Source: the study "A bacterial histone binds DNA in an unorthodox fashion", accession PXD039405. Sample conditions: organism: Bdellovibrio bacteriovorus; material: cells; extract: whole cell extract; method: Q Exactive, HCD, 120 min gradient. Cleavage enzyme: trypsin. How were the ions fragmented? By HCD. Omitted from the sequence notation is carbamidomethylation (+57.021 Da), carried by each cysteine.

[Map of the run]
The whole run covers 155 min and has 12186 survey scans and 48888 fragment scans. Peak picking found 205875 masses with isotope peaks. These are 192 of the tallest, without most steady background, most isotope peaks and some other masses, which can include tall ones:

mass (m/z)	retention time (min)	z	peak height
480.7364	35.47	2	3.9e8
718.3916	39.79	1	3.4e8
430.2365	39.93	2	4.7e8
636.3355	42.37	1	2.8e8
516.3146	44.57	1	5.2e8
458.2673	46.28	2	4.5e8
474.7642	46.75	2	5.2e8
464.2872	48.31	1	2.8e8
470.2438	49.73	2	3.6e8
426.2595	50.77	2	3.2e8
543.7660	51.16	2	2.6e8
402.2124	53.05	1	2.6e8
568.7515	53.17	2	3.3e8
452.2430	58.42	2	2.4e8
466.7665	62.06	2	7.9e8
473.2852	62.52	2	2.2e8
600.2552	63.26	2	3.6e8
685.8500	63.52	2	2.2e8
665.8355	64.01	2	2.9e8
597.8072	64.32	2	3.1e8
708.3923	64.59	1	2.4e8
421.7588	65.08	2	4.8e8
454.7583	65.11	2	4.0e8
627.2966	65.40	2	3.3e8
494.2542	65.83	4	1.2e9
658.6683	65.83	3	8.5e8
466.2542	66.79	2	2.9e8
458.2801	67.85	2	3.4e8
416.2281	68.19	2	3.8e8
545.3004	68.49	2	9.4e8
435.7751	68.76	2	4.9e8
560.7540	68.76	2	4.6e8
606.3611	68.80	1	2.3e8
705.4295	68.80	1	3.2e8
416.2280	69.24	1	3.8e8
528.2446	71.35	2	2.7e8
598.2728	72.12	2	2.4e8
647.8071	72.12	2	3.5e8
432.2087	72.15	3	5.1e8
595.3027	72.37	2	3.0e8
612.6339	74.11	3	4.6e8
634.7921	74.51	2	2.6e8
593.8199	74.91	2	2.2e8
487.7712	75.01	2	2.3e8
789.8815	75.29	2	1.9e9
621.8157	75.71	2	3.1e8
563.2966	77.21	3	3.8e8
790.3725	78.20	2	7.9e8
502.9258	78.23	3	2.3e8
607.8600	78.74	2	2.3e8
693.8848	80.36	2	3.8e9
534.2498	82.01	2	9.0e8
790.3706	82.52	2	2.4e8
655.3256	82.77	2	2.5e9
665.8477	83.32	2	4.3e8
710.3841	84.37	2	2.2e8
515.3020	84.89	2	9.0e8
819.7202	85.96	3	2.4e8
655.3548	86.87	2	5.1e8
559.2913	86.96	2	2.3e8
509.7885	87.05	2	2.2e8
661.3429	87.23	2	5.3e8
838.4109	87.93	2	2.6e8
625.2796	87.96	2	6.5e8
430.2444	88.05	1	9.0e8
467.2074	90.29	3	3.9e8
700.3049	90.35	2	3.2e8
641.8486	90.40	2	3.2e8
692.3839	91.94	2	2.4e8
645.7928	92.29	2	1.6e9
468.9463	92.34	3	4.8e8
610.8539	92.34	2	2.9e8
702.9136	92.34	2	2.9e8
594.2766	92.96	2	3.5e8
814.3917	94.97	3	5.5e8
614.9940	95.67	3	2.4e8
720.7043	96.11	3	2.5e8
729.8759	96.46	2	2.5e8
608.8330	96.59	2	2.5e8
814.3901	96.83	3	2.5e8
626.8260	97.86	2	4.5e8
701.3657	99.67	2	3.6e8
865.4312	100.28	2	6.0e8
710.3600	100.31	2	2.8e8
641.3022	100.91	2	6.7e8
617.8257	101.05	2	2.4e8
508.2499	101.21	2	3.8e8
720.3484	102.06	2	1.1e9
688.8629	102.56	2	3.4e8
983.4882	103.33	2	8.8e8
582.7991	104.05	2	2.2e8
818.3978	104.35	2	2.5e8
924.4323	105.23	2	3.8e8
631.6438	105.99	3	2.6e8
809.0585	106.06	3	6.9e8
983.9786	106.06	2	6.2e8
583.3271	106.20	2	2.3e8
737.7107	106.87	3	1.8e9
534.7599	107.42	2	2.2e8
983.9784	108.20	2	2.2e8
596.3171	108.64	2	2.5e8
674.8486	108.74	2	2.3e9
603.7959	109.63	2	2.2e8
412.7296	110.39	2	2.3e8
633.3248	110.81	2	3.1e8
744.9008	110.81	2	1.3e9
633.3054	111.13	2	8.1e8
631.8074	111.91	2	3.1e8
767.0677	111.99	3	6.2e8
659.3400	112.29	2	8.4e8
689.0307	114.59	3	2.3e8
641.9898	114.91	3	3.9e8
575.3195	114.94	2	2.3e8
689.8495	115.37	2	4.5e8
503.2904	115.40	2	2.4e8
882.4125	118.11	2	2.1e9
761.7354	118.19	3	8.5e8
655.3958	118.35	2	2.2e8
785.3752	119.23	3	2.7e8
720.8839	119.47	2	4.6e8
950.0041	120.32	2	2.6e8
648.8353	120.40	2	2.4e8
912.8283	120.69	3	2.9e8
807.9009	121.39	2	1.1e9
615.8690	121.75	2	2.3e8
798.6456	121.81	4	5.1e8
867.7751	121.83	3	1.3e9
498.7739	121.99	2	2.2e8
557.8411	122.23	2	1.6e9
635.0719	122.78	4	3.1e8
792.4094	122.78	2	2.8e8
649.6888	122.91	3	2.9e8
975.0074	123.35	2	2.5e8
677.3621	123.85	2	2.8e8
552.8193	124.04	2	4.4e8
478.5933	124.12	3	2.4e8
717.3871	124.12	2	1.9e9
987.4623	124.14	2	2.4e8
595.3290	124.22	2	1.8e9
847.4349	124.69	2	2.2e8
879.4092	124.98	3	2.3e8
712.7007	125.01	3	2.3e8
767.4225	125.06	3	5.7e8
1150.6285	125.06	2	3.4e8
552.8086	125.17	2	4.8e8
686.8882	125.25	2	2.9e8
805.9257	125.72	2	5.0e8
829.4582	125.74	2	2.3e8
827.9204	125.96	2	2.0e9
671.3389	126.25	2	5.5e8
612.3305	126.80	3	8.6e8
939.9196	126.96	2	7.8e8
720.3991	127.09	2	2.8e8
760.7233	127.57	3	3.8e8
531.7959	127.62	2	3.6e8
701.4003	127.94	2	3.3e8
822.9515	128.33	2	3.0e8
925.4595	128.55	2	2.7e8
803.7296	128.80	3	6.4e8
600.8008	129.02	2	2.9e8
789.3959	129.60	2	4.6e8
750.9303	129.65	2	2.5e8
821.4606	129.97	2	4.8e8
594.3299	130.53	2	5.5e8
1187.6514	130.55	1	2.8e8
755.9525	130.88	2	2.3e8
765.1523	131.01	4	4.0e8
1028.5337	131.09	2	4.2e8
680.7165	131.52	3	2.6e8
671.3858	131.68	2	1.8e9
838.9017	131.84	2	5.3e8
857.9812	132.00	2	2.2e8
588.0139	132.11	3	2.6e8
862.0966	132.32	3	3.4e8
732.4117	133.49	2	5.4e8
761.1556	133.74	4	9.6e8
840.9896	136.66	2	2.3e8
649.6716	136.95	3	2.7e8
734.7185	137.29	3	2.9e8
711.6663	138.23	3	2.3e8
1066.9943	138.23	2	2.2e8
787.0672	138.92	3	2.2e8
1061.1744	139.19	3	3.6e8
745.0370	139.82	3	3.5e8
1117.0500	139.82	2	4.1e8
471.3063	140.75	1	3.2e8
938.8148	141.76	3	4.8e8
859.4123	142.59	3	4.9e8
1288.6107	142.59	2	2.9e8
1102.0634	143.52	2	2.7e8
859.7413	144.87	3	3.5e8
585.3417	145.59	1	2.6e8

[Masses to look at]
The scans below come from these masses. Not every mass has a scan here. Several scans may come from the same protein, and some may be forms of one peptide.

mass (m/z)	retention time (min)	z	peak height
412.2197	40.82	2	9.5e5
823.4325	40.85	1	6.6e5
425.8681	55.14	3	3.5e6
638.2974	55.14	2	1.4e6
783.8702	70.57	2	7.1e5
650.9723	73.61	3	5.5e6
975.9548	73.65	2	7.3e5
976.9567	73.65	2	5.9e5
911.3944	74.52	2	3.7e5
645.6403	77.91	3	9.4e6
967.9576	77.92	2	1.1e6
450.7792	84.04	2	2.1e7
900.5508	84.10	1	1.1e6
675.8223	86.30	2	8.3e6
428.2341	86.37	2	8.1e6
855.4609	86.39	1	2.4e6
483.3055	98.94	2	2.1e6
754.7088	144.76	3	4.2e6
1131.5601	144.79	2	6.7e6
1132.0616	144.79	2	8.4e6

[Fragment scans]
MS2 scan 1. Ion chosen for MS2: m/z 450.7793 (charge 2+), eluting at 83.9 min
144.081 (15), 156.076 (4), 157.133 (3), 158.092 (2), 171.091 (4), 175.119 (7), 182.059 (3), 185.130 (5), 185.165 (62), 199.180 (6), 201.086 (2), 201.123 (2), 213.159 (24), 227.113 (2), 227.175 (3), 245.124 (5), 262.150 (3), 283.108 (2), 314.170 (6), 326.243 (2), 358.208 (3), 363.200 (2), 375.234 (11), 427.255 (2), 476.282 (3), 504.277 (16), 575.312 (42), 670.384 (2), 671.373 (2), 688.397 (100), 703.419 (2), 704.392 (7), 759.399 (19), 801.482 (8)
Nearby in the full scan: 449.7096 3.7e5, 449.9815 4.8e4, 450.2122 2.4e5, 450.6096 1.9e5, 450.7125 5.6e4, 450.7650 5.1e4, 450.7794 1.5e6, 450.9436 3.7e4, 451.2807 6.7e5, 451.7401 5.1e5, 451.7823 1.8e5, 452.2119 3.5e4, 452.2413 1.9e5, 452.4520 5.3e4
Assigned peaks:
mz,ion
175.119,y1 +R
262.150,y2 +S
375.234,y3 +L
504.277,y4 +E
575.312,y5 +A
688.397,y6 +L
801.482,y7 +I
213.159,b2 +VI
326.243,b3 +L
158.092,y1-NH3
245.124,y2-NH3
358.208,y3-NH3
670.384,y6-H2O
671.373,y6-NH3
185.165,a2
157.133,int LA-CO
185.130,int LA
199.180,int IL-CO
201.086,int AE
201.123,int LS
227.175,int IL
314.170,int LAE
427.255,int ILAE
Shortlist:
1. VILAELSR	99%

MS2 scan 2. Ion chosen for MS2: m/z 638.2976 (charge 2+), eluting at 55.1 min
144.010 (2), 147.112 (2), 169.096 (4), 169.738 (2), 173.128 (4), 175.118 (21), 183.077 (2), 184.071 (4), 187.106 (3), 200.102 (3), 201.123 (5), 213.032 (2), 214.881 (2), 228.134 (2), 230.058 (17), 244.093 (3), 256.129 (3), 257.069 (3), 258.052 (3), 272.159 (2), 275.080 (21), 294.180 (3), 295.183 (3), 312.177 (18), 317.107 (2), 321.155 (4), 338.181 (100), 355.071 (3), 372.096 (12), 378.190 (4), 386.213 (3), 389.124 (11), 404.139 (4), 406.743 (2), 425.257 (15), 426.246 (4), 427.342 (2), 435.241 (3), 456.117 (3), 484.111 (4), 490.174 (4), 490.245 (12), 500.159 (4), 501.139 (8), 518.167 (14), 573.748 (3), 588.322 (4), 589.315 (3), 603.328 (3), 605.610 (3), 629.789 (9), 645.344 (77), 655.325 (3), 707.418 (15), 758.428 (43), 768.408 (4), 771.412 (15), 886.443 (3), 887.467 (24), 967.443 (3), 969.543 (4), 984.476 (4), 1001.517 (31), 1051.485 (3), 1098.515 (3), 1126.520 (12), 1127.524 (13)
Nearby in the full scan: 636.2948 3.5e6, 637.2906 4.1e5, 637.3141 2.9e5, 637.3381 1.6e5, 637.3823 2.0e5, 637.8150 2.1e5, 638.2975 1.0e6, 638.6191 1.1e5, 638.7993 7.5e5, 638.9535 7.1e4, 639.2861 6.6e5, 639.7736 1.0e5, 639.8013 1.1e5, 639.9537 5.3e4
Assigned peaks:
mz,ion
175.118,y1 +R
312.177,y2 +H
425.257,y3 +L
588.322,y4 +Y
645.344,y5 +G
758.428,y6 +I
887.467,y7 +E
1001.517,y8 +N
275.080,b2 +CN
389.124,b3 +N
518.167,b4 +E
984.476,y8-NH3
257.069,b2-H2O
258.052,b2-NH3
372.096,b3-NH3
500.159,b4-H2O
501.139,b4-NH3
629.789,parent-NH3++
244.093,int NE
Shortlist:
1. CNNEIGYLHR	99%

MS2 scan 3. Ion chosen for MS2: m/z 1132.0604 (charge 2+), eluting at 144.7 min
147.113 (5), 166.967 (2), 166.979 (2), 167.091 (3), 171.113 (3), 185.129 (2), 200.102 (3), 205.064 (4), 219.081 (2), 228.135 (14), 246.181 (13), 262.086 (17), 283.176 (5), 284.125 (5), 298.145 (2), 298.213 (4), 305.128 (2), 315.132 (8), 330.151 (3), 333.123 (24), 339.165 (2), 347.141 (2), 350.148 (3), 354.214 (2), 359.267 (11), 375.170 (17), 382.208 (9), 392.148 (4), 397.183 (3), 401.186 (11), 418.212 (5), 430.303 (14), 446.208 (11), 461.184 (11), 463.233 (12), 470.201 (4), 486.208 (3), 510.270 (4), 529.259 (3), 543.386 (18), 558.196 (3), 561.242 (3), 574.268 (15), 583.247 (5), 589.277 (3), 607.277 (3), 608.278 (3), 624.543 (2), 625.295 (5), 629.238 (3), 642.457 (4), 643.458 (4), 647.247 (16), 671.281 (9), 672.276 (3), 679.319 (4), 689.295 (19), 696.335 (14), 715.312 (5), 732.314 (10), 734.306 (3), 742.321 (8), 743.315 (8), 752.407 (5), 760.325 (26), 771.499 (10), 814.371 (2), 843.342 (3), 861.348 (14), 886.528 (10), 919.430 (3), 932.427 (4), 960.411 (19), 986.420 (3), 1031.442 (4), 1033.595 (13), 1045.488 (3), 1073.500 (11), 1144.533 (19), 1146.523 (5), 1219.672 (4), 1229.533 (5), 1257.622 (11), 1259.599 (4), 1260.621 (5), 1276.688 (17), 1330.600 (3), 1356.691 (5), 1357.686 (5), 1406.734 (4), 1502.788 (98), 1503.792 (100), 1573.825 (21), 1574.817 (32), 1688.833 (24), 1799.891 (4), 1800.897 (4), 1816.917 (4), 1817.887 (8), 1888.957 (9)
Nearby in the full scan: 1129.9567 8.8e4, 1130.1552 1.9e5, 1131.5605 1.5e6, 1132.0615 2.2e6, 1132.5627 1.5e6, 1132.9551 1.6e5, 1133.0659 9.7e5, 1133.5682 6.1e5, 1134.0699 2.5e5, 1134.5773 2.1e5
Assigned peaks:
mz,ion
147.113,y1 +K
246.181,y2 +V
359.267,y3 +L
430.303,y4 +A
543.386,y5 +L
642.457,y6 +V
771.499,y7 +E
886.528,y8 +D
1033.595,y9 +F
1219.672,y10 +W
1276.688,y11 +G
1502.788,y13 +PE
1573.825,y14 +A
1816.917,y16 +QD
171.113,b2 +IG
228.135,b3 +G
375.170,b4 +M(+15.99)
446.208,b5 +A
574.268,b6 +Q
689.295,b7 +D
760.325,b8 +A
986.420,b10 +PE
1229.533,b12 +GW
1799.891,y16-NH3
382.208,b5-CH4SO
510.270,b6-CH4SO
625.295,b7-CH4SO
671.281,b7-H2O
672.276,b7-NH3
696.335,b8-CH4SO
742.321,b8-H2O
743.315,b8-NH3
418.212,a5
185.129,int LA
200.102,int AQ
205.064,int GM(+15.99)
219.081,int M(+15.99)A
262.086,int GGM(+15.99)
284.125,int DAP
298.213,int LAL
315.132,int AQD
333.123,int GGM(+15.99)A
347.141,int M(+15.99)AQ
392.148,int FDE
470.201,int PEGW
643.458,y6 M+1
1503.792,y13 M+1
1574.817,y14 M+1
1800.897,y16-NH3 M+1
Shortlist:
1. IGGM(+15.99)AQDAPEGWFDEVLALVK picked at isotope +1	99%

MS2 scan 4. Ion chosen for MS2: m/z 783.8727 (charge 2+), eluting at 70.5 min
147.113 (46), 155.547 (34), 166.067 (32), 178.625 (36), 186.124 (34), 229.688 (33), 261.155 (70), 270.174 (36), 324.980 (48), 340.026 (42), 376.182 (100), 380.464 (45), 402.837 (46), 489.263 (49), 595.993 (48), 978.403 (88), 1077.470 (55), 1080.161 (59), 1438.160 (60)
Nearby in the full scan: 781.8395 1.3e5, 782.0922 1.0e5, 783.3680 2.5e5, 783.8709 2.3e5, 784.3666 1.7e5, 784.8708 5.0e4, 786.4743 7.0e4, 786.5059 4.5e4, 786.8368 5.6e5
Assigned peaks:
mz,ion
147.113,y1 +K
261.155,y2 +N
376.182,y3 +D
489.263,y4 +I
186.124,b2 +KG
978.403,b9
1077.470,b10 +V
Shortlist:
1. KGTDEMANMVIDNK picked at isotope +1	90%

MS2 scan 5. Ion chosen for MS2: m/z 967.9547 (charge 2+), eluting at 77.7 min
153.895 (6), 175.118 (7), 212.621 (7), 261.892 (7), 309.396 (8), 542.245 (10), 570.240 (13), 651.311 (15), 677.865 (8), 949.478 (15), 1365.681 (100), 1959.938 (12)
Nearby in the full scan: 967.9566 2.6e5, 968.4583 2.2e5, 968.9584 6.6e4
Assigned peaks:
mz,ion
175.118,y1 +R
651.311,y5
1365.681,y11
570.240,b5
Shortlist:
1. MAETHPYNQVIPYTDR	60%
2. another sequence or form	40%

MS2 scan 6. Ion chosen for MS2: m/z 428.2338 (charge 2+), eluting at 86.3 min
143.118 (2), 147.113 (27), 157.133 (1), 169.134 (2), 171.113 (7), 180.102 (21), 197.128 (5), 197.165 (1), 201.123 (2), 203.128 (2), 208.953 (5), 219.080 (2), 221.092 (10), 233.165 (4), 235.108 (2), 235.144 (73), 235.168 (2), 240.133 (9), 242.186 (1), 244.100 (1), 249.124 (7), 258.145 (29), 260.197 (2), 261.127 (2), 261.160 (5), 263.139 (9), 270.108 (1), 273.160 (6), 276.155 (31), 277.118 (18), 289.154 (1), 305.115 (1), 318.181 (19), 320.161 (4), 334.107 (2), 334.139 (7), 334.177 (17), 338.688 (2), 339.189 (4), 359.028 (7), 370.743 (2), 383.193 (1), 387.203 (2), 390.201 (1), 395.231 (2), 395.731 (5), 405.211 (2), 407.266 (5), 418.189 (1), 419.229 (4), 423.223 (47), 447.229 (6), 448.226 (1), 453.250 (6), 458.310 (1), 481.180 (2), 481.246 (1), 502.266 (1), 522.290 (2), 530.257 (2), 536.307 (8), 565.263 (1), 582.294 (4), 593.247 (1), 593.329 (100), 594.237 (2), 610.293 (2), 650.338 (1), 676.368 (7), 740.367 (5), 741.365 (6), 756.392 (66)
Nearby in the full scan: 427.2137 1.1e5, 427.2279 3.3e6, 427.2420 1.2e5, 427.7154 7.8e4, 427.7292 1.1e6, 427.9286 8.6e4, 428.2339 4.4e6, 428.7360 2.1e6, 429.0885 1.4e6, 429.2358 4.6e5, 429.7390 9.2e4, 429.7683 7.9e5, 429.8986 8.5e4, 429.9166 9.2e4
Assigned peaks:
mz,ion
147.113,y1 +K
276.155,y2 +E
423.223,y3 +F
536.307,y4 +L
593.329,y5 +G
756.392,y6 +Y
263.139,b2 +VY
320.161,b3 +G
258.145,y2-H2O
405.211,y3-H2O
235.144,a2
419.229,parent-H2O++
143.118,int GL-CO
171.113,int GL
221.092,int YG
233.165,int LF-CO
249.124,int FE-CO
261.160,int LF
277.118,int FE
318.181,int GLF
334.177,int YGL
390.201,int LFE
481.246,int YGLF
Shortlist:
1. VYGLFEK	99%

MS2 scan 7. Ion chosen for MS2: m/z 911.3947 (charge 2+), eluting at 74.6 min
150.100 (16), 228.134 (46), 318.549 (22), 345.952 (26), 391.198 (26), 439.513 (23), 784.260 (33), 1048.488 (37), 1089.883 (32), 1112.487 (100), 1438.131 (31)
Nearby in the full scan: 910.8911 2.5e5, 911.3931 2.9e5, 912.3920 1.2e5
Assigned peaks:
mz,ion
1112.487,y9
228.134,b2 +LN
391.198,b3 +Y
1048.488,y9-CH4SO
Shortlist:
1. LNYCSAPM(+15.99)NNIGYCK picked at isotope +1	60%
2. another sequence or form	40%

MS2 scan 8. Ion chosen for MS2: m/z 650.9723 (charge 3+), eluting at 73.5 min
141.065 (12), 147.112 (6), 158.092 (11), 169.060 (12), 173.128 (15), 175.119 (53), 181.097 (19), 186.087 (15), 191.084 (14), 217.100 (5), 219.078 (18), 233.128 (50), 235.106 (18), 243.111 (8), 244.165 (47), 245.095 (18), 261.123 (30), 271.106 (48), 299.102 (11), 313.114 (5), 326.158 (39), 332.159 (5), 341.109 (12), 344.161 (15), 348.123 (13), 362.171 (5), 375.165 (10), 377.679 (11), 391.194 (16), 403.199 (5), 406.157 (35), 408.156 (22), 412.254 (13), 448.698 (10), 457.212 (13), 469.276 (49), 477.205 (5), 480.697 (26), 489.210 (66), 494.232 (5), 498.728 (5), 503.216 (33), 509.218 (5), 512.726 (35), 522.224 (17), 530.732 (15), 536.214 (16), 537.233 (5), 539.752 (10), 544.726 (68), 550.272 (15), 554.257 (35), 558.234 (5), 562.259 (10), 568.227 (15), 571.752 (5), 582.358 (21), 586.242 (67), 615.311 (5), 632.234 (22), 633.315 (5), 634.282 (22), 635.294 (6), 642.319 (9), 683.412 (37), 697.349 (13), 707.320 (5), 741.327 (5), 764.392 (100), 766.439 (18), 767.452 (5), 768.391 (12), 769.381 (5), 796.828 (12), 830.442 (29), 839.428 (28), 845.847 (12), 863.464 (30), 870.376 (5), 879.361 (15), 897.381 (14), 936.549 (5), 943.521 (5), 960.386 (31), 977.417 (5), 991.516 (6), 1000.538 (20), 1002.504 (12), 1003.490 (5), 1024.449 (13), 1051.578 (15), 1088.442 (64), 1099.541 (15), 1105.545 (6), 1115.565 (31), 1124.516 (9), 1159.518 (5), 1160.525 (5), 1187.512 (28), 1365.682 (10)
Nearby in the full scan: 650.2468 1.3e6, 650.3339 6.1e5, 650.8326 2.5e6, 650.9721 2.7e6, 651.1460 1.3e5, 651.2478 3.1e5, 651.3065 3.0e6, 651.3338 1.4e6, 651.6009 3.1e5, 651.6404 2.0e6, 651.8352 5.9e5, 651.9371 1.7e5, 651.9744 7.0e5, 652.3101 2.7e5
Assigned peaks:
mz,ion
175.119,y1 +R
391.194,y3 +TD
554.257,y4 +Y
326.158,y5++ +P
764.392,y6 +I
863.464,y7 +V
991.516,y8 +Q
1365.682,y11 +PYN
219.078,b2 +M(+15.99)A
348.123,b3 +E
960.386,b8
480.697,b8++
1088.442,b9 +Q
544.726,b9++
1187.512,b10 +V
158.092,y1-NH3
537.233,y4-NH3
634.282,y5-NH3
1024.449,b9-CH4SO
536.214,b9-NH3++
191.084,a2
1159.518,a10
344.161,int PYT-H2O
362.171,int PYT
375.165,int PYN
1160.525,a10 M+1
Shortlist:
1. M(+15.99)AETHPYNQVIPYTDR	99%

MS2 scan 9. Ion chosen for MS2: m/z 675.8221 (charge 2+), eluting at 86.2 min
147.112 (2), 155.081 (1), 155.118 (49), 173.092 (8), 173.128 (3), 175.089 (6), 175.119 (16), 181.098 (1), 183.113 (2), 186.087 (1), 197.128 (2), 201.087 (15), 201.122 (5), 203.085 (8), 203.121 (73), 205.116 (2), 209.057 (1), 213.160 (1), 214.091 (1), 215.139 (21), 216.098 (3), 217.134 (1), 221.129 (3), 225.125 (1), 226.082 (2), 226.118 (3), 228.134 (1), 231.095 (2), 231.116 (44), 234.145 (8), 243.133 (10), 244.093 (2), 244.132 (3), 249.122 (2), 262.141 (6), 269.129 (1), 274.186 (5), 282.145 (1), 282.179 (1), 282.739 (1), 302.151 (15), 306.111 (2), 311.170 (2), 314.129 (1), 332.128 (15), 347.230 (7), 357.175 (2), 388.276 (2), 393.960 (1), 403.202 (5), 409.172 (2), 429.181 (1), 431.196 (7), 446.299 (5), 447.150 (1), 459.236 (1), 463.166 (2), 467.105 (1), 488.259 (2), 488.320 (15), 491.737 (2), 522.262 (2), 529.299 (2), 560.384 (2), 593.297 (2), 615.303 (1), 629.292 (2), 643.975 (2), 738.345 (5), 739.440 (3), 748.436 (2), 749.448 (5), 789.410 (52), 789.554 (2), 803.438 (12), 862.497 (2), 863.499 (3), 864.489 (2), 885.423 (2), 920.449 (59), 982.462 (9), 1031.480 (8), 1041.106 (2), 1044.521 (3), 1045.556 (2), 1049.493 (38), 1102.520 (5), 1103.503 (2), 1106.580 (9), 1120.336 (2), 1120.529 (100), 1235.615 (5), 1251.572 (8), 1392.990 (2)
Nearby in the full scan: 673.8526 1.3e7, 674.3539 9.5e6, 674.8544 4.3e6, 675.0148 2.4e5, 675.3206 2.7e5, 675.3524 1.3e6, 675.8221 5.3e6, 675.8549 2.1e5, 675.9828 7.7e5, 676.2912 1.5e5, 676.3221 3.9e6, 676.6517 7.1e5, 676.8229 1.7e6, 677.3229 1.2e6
Assigned peaks:
mz,ion
175.119,y1 +R
274.186,y2 +V
488.320,y4 +TI
789.410,y7 +DGE
920.449,y8 +M
1049.493,y9 +E
1120.529,y10 +A
1251.572,y11 +M
231.116,b2 +VM
302.151,b3 +A
431.196,b4 +E
1031.480,y9-H2O
1102.520,y10-H2O
1103.503,y10-NH3
203.121,a2
403.202,a4
173.092,int AE-CO
175.089,int MA-CO
197.128,int TI-H2O
201.087,int AE
203.085,int MA
213.160,int IV
215.139,int TI
332.128,int MAE
463.166,int MAEM
Shortlist:
1. VMAEMDGETIVR	99%

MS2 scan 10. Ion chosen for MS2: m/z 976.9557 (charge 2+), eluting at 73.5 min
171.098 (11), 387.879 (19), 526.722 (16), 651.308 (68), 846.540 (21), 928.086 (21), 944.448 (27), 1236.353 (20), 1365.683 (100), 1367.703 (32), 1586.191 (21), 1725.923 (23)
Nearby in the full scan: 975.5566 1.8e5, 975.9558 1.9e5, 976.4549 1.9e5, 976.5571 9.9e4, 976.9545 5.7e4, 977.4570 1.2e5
Assigned peaks:
mz,ion
651.308,y5
1365.683,y11
Shortlist:
1. M(+15.99)AETHPYNQVIPYTDR picked at isotope +2	60%
2. another sequence or form	40%

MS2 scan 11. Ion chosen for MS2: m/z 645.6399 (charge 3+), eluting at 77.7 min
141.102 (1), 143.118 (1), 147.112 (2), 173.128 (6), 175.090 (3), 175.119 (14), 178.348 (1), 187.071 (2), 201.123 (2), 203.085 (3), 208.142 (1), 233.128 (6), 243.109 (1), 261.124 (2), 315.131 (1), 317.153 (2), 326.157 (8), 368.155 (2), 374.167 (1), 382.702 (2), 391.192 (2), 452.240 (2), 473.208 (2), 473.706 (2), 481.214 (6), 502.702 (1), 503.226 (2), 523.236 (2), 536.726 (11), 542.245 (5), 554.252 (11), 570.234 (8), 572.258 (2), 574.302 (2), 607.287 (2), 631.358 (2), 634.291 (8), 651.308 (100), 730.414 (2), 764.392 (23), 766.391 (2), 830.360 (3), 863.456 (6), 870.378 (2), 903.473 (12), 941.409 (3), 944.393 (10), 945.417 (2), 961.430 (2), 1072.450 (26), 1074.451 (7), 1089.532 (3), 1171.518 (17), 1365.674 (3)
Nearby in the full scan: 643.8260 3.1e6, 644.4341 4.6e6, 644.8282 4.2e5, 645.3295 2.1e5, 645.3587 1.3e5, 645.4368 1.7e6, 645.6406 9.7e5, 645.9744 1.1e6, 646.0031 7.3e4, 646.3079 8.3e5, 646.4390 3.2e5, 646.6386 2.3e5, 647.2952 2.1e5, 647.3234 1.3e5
Compared with scan 8, the neutral mass is about 16.00 Da lighter. Recurring here: scan 8's y1, y3, y4, y5++, y6, y7 and y11. Moved by the same mass, divided by the ion's charge: that scan's b2 to 203.085, b8 to 944.393, b9 to 1072.450, b9++ to 536.726, b10 to 1171.518.
Assigned peaks:
mz,ion
175.119,y1 +R
391.192,y3 +TD
554.252,y4 +Y
651.308,y5 +P
326.157,y5++
764.392,y6 +I
382.702,y6++
863.456,y7 +V
1365.674,y11
203.085,b2 +MA
570.234,b5 +ETH
944.393,b8 +PYN
1072.450,b9 +Q
536.726,b9++
1171.518,b10 +V
374.167,y3-NH3
317.153,y5-H2O++
175.090,a2
233.128,int PY-CO
243.109,int NQ
261.124,int PY
368.155,int ETH
503.226,int PYNQ
Shortlist:
1. MAETHPYNQVIPYTDR	99%

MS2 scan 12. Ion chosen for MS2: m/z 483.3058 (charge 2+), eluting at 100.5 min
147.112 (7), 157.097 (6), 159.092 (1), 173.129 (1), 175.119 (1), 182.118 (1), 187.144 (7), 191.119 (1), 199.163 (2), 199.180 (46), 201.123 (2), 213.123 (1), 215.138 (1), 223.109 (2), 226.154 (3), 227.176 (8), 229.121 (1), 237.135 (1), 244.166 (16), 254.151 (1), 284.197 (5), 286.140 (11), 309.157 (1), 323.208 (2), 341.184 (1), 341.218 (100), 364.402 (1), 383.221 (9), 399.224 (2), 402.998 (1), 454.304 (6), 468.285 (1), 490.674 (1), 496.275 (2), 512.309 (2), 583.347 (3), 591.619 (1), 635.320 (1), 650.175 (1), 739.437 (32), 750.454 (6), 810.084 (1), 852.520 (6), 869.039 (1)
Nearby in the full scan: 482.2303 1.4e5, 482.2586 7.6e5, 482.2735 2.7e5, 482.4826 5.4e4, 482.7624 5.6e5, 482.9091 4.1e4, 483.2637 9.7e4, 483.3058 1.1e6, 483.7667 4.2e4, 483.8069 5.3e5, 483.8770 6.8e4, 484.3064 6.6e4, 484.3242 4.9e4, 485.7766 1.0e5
Assigned peaks:
mz,ion
147.112,y1 +K
244.166,y2 +P
341.218,y3 +P
454.304,y4 +I
583.347,y5 +E
739.437,y7 +GV
852.520,y8 +L
227.176,b2 +LL
284.197,b3 +G
512.309,b5 +VE
226.154,y2-H2O
323.208,y3-H2O
199.180,a2
157.097,int GV
201.123,int VE-CO
229.121,int VE
286.140,int GVE
399.224,int LGVE
Shortlist:
1. LLGVEIPPK	99%

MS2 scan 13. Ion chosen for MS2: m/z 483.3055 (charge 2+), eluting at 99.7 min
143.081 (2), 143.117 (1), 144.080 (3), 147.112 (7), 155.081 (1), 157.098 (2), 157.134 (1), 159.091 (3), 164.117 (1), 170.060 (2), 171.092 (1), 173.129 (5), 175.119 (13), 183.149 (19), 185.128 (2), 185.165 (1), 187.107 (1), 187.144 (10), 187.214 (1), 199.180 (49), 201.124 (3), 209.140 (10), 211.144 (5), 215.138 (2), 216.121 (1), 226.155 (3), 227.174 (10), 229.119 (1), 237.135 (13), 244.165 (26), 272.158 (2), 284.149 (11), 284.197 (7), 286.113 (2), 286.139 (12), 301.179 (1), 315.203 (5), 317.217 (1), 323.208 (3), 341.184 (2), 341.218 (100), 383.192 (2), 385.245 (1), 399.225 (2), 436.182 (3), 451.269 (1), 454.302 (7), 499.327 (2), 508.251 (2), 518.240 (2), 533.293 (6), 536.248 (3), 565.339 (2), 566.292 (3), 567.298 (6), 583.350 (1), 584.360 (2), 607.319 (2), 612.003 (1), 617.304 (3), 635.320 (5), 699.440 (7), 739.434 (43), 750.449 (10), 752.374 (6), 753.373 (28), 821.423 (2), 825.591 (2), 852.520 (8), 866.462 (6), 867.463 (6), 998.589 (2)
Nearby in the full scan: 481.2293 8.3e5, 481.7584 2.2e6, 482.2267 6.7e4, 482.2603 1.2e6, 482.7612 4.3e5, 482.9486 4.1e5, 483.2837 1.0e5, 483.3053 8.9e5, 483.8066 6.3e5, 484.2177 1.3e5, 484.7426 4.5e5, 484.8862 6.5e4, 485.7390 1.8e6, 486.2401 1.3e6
Same precursor as scan 12. Shared peaks include scan 12's b3, y1, y2, y3, y4, y5, y7 and y8.
Assigned peaks:
mz,ion
147.112,y1 +K
244.165,y2 +P
341.218,y3 +P
454.302,y4 +I
583.350,y5 +E
739.434,y7 +GV
852.520,y8 +L
227.174,b2 +LL
284.197,b3 +G
226.155,y2-H2O
323.208,y3-H2O
565.339,y5-H2O
199.180,a2
157.098,int GV
183.149,int IP-CO
201.124,int VE-CO
211.144,int IP
229.119,int VE
286.139,int GVE
399.225,int LGVE
Shortlist:
1. LLGVEIPPK	99%

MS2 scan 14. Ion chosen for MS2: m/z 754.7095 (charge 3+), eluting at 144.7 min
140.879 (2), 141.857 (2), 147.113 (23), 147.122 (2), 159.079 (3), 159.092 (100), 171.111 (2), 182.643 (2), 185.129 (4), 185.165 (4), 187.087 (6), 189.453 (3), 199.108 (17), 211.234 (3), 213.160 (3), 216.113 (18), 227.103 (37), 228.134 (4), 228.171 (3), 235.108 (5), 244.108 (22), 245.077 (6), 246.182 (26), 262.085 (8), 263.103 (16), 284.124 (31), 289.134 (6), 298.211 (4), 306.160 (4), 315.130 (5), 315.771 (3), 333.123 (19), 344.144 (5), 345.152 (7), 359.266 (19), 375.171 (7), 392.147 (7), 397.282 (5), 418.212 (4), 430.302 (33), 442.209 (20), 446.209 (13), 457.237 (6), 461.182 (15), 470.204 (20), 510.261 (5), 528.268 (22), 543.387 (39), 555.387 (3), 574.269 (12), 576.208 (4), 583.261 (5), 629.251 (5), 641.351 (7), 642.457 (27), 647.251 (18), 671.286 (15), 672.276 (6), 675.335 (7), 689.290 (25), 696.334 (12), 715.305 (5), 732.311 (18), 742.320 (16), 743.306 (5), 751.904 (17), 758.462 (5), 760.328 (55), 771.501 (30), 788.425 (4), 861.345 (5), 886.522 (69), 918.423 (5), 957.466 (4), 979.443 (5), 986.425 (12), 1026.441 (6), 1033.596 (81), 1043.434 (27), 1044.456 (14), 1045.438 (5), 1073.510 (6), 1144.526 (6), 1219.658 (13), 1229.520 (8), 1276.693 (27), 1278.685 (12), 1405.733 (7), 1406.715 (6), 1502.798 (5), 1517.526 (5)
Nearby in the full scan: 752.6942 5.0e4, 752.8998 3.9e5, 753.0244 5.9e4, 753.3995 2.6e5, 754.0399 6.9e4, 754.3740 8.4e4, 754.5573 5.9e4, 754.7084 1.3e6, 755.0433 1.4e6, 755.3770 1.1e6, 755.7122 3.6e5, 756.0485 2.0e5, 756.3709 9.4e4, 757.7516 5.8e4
Assigned peaks:
mz,ion
147.113,y1 +K
246.182,y2 +V
359.266,y3 +L
430.302,y4 +A
543.387,y5 +L
642.457,y6 +V
771.501,y7 +E
886.522,y8 +D
1033.596,y9 +F
1219.658,y10 +W
1276.693,y11 +G
1405.733,y12 +E
1502.798,y13 +P
751.904,y13++
171.111,b2 +IG
228.134,b3 +G
375.171,b4 +M(+15.99)
446.209,b5 +A
574.269,b6 +Q
689.290,b7 +D
760.328,b8 +A
986.425,b10 +PE
1043.434,b11 +G
1229.520,b12 +W
228.171,y2-H2O
671.286,b7-H2O
672.276,b7-NH3
696.334,b8-CH4SO
742.320,b8-H2O
743.306,b8-NH3
979.443,b11-CH4SO
418.212,a5
185.129,int LA
185.165,int VL-CO
199.108,int PE-CO
213.160,int VL
216.113,int GW-CO
227.103,int PE
235.108,int FD-CO
244.108,int GW
245.077,int DE
262.085,int GGM(+15.99)
263.103,int FD
284.124,int DAP
298.211,int LAL
315.130,int AQD
333.123,int GGM(+15.99)A
344.144,int DEV
392.147,int FDE
397.282,int VLAL
470.204,int PEGW
159.092,imm W
Shortlist:
1. IGGM(+15.99)AQDAPEGWFDEVLALVK	99%

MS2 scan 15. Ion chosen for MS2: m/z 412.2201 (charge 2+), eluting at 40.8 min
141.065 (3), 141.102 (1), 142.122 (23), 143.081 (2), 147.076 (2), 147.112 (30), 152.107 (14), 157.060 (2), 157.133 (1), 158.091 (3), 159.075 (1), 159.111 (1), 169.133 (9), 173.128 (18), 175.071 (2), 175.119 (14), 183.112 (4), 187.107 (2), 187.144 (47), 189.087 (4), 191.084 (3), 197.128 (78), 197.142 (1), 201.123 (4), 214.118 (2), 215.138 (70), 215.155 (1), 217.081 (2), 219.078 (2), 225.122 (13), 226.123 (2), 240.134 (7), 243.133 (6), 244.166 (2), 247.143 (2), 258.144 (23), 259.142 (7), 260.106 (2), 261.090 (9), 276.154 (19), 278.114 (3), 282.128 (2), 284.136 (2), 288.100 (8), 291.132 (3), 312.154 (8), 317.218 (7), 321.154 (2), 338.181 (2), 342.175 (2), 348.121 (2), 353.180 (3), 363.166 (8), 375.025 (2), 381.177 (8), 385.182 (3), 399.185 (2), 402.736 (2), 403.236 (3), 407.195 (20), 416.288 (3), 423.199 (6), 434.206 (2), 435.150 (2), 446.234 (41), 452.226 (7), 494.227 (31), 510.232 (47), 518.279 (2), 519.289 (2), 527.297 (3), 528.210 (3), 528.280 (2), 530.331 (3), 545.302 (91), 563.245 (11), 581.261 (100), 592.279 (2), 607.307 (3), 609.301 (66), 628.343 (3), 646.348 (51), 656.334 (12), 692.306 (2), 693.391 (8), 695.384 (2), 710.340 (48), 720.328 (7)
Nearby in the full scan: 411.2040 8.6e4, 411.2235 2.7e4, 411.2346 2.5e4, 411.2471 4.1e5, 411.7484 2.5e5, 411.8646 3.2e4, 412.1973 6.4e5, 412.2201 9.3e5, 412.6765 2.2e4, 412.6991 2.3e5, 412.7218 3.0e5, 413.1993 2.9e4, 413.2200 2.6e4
Assigned peaks:
mz,ion
175.119,y1 +R
423.199,y3 +M(+15.99)T
510.232,y4 +S
609.301,y5 +V
215.138,b2 +LT
158.091,y1-NH3
259.142,y2-NH3
446.234,y4-CH4SO
545.302,y5-CH4SO
592.279,y5-NH3
646.348,y6-CH4SO
197.128,b2-H2O
187.144,a2
Shortlist:
1. LTVSM(+15.99)TR	98%

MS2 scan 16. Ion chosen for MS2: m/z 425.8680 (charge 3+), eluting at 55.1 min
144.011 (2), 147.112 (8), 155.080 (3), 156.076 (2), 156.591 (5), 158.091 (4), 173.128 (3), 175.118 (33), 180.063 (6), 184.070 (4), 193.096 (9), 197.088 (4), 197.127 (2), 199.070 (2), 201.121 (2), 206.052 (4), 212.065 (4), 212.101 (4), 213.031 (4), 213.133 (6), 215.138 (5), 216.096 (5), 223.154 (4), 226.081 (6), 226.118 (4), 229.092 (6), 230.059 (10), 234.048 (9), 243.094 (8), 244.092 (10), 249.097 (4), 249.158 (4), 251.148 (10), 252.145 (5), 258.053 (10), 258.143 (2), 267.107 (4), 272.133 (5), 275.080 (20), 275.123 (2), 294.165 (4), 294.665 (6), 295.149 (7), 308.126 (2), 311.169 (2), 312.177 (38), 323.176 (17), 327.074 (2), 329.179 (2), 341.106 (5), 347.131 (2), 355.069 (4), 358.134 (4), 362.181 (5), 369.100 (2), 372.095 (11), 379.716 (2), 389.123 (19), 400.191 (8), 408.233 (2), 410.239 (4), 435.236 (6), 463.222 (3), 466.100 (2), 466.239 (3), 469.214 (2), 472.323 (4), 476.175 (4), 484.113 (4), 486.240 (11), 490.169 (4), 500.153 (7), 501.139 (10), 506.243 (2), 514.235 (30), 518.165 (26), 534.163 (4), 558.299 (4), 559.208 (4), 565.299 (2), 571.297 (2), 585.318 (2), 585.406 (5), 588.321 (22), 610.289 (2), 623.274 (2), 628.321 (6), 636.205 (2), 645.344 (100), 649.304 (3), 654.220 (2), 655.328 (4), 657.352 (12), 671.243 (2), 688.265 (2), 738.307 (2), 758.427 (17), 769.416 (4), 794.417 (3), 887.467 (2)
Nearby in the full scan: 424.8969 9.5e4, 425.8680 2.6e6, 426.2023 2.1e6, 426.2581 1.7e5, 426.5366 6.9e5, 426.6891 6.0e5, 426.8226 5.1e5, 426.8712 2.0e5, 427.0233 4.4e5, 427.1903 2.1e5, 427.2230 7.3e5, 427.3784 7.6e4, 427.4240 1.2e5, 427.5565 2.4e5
The same neutral mass as scan 2, in a different charge state and at about the same time. The peaks in common include scan 2's b3, b4, y1, y2, y4, y5, y6 and y7.
Assigned peaks:
mz,ion
175.118,y1 +R
312.177,y2 +H
156.591,y2++
213.133,y3++ +L
588.321,y4 +Y
294.665,y4++
645.344,y5 +G
323.176,y5++
758.427,y6 +I
379.716,y6++
887.467,y7 +E
275.080,b2 +CN
389.123,b3 +N
518.165,b4 +E
688.265,b6 +IG
158.091,y1-NH3
294.165,y2-H2O
295.149,y2-NH3
408.233,y3-NH3
571.297,y4-NH3
628.321,y5-NH3
435.236,y7-H2O++
258.053,b2-NH3
372.095,b3-NH3
500.153,b4-H2O
501.139,b4-NH3
671.243,b6-NH3
490.169,a4
216.096,int NE-CO
223.154,int LH-CO
226.081,int NE-H2O
229.092,int NN
244.092,int NE
251.148,int LH
358.134,int NNE
Shortlist:
1. CNNEIGYLHR	99%
Looks chimeric with: RDQNYPGAIAIHHPNVAEK [z=5] - y1 147.112, b2 272.133, b3 400.191, b4 514.235, y6 657.352, y7 794.417

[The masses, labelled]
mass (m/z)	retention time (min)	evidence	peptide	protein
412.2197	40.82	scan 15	LTVSM(+15.99)TR	nuoC
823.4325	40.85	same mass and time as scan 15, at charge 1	LTVSM(+15.99)TR	nuoC
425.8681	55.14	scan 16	CNNEIGYLHR	nuoC
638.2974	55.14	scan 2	CNNEIGYLHR	nuoC
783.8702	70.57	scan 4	KGTDEMANMVIDNK picked at isotope +1	nuoC
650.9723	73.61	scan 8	M(+15.99)AETHPYNQVIPYTDR	nuoC
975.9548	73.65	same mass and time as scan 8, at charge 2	M(+15.99)AETHPYNQVIPYTDR	nuoC
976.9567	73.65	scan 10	M(+15.99)AETHPYNQVIPYTDR picked at isotope +2 (uncertain)	nuoC, if the peptide is right
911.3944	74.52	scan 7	LNYCSAPM(+15.99)NNIGYCK picked at isotope +1 (uncertain)	nuoC, if the peptide is right
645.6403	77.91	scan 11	MAETHPYNQVIPYTDR	nuoC
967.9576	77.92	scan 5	MAETHPYNQVIPYTDR (uncertain)	nuoC, if the peptide is right
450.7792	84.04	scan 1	VILAELSR	nuoC
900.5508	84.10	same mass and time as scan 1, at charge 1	VILAELSR	nuoC
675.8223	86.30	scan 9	VMAEMDGETIVR	nuoC
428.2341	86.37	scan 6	VYGLFEK	nuoC
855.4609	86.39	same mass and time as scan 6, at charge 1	VYGLFEK	nuoC
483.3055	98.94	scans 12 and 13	LLGVEIPPK	nuoC
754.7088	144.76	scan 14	IGGM(+15.99)AQDAPEGWFDEVLALVK	nuoC
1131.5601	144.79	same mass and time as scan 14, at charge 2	IGGM(+15.99)AQDAPEGWFDEVLALVK	nuoC
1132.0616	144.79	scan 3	IGGM(+15.99)AQDAPEGWFDEVLALVK picked at isotope +1	nuoC

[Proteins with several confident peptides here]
- Scans 1, 2, 3, 4, 6, 8, 9, 11, 12, 13, 14, 15 and 16: 9 peptides of NADH-quinone oxidoreductase subunit C/D (nuoC, Q6MIR5). These scans cover residues 194-215, 220-235, 255-263, 269-276, 307-313, 319-346 and 350-363 of its 560 residues. Scans 5, 7 and 10 may belong here too.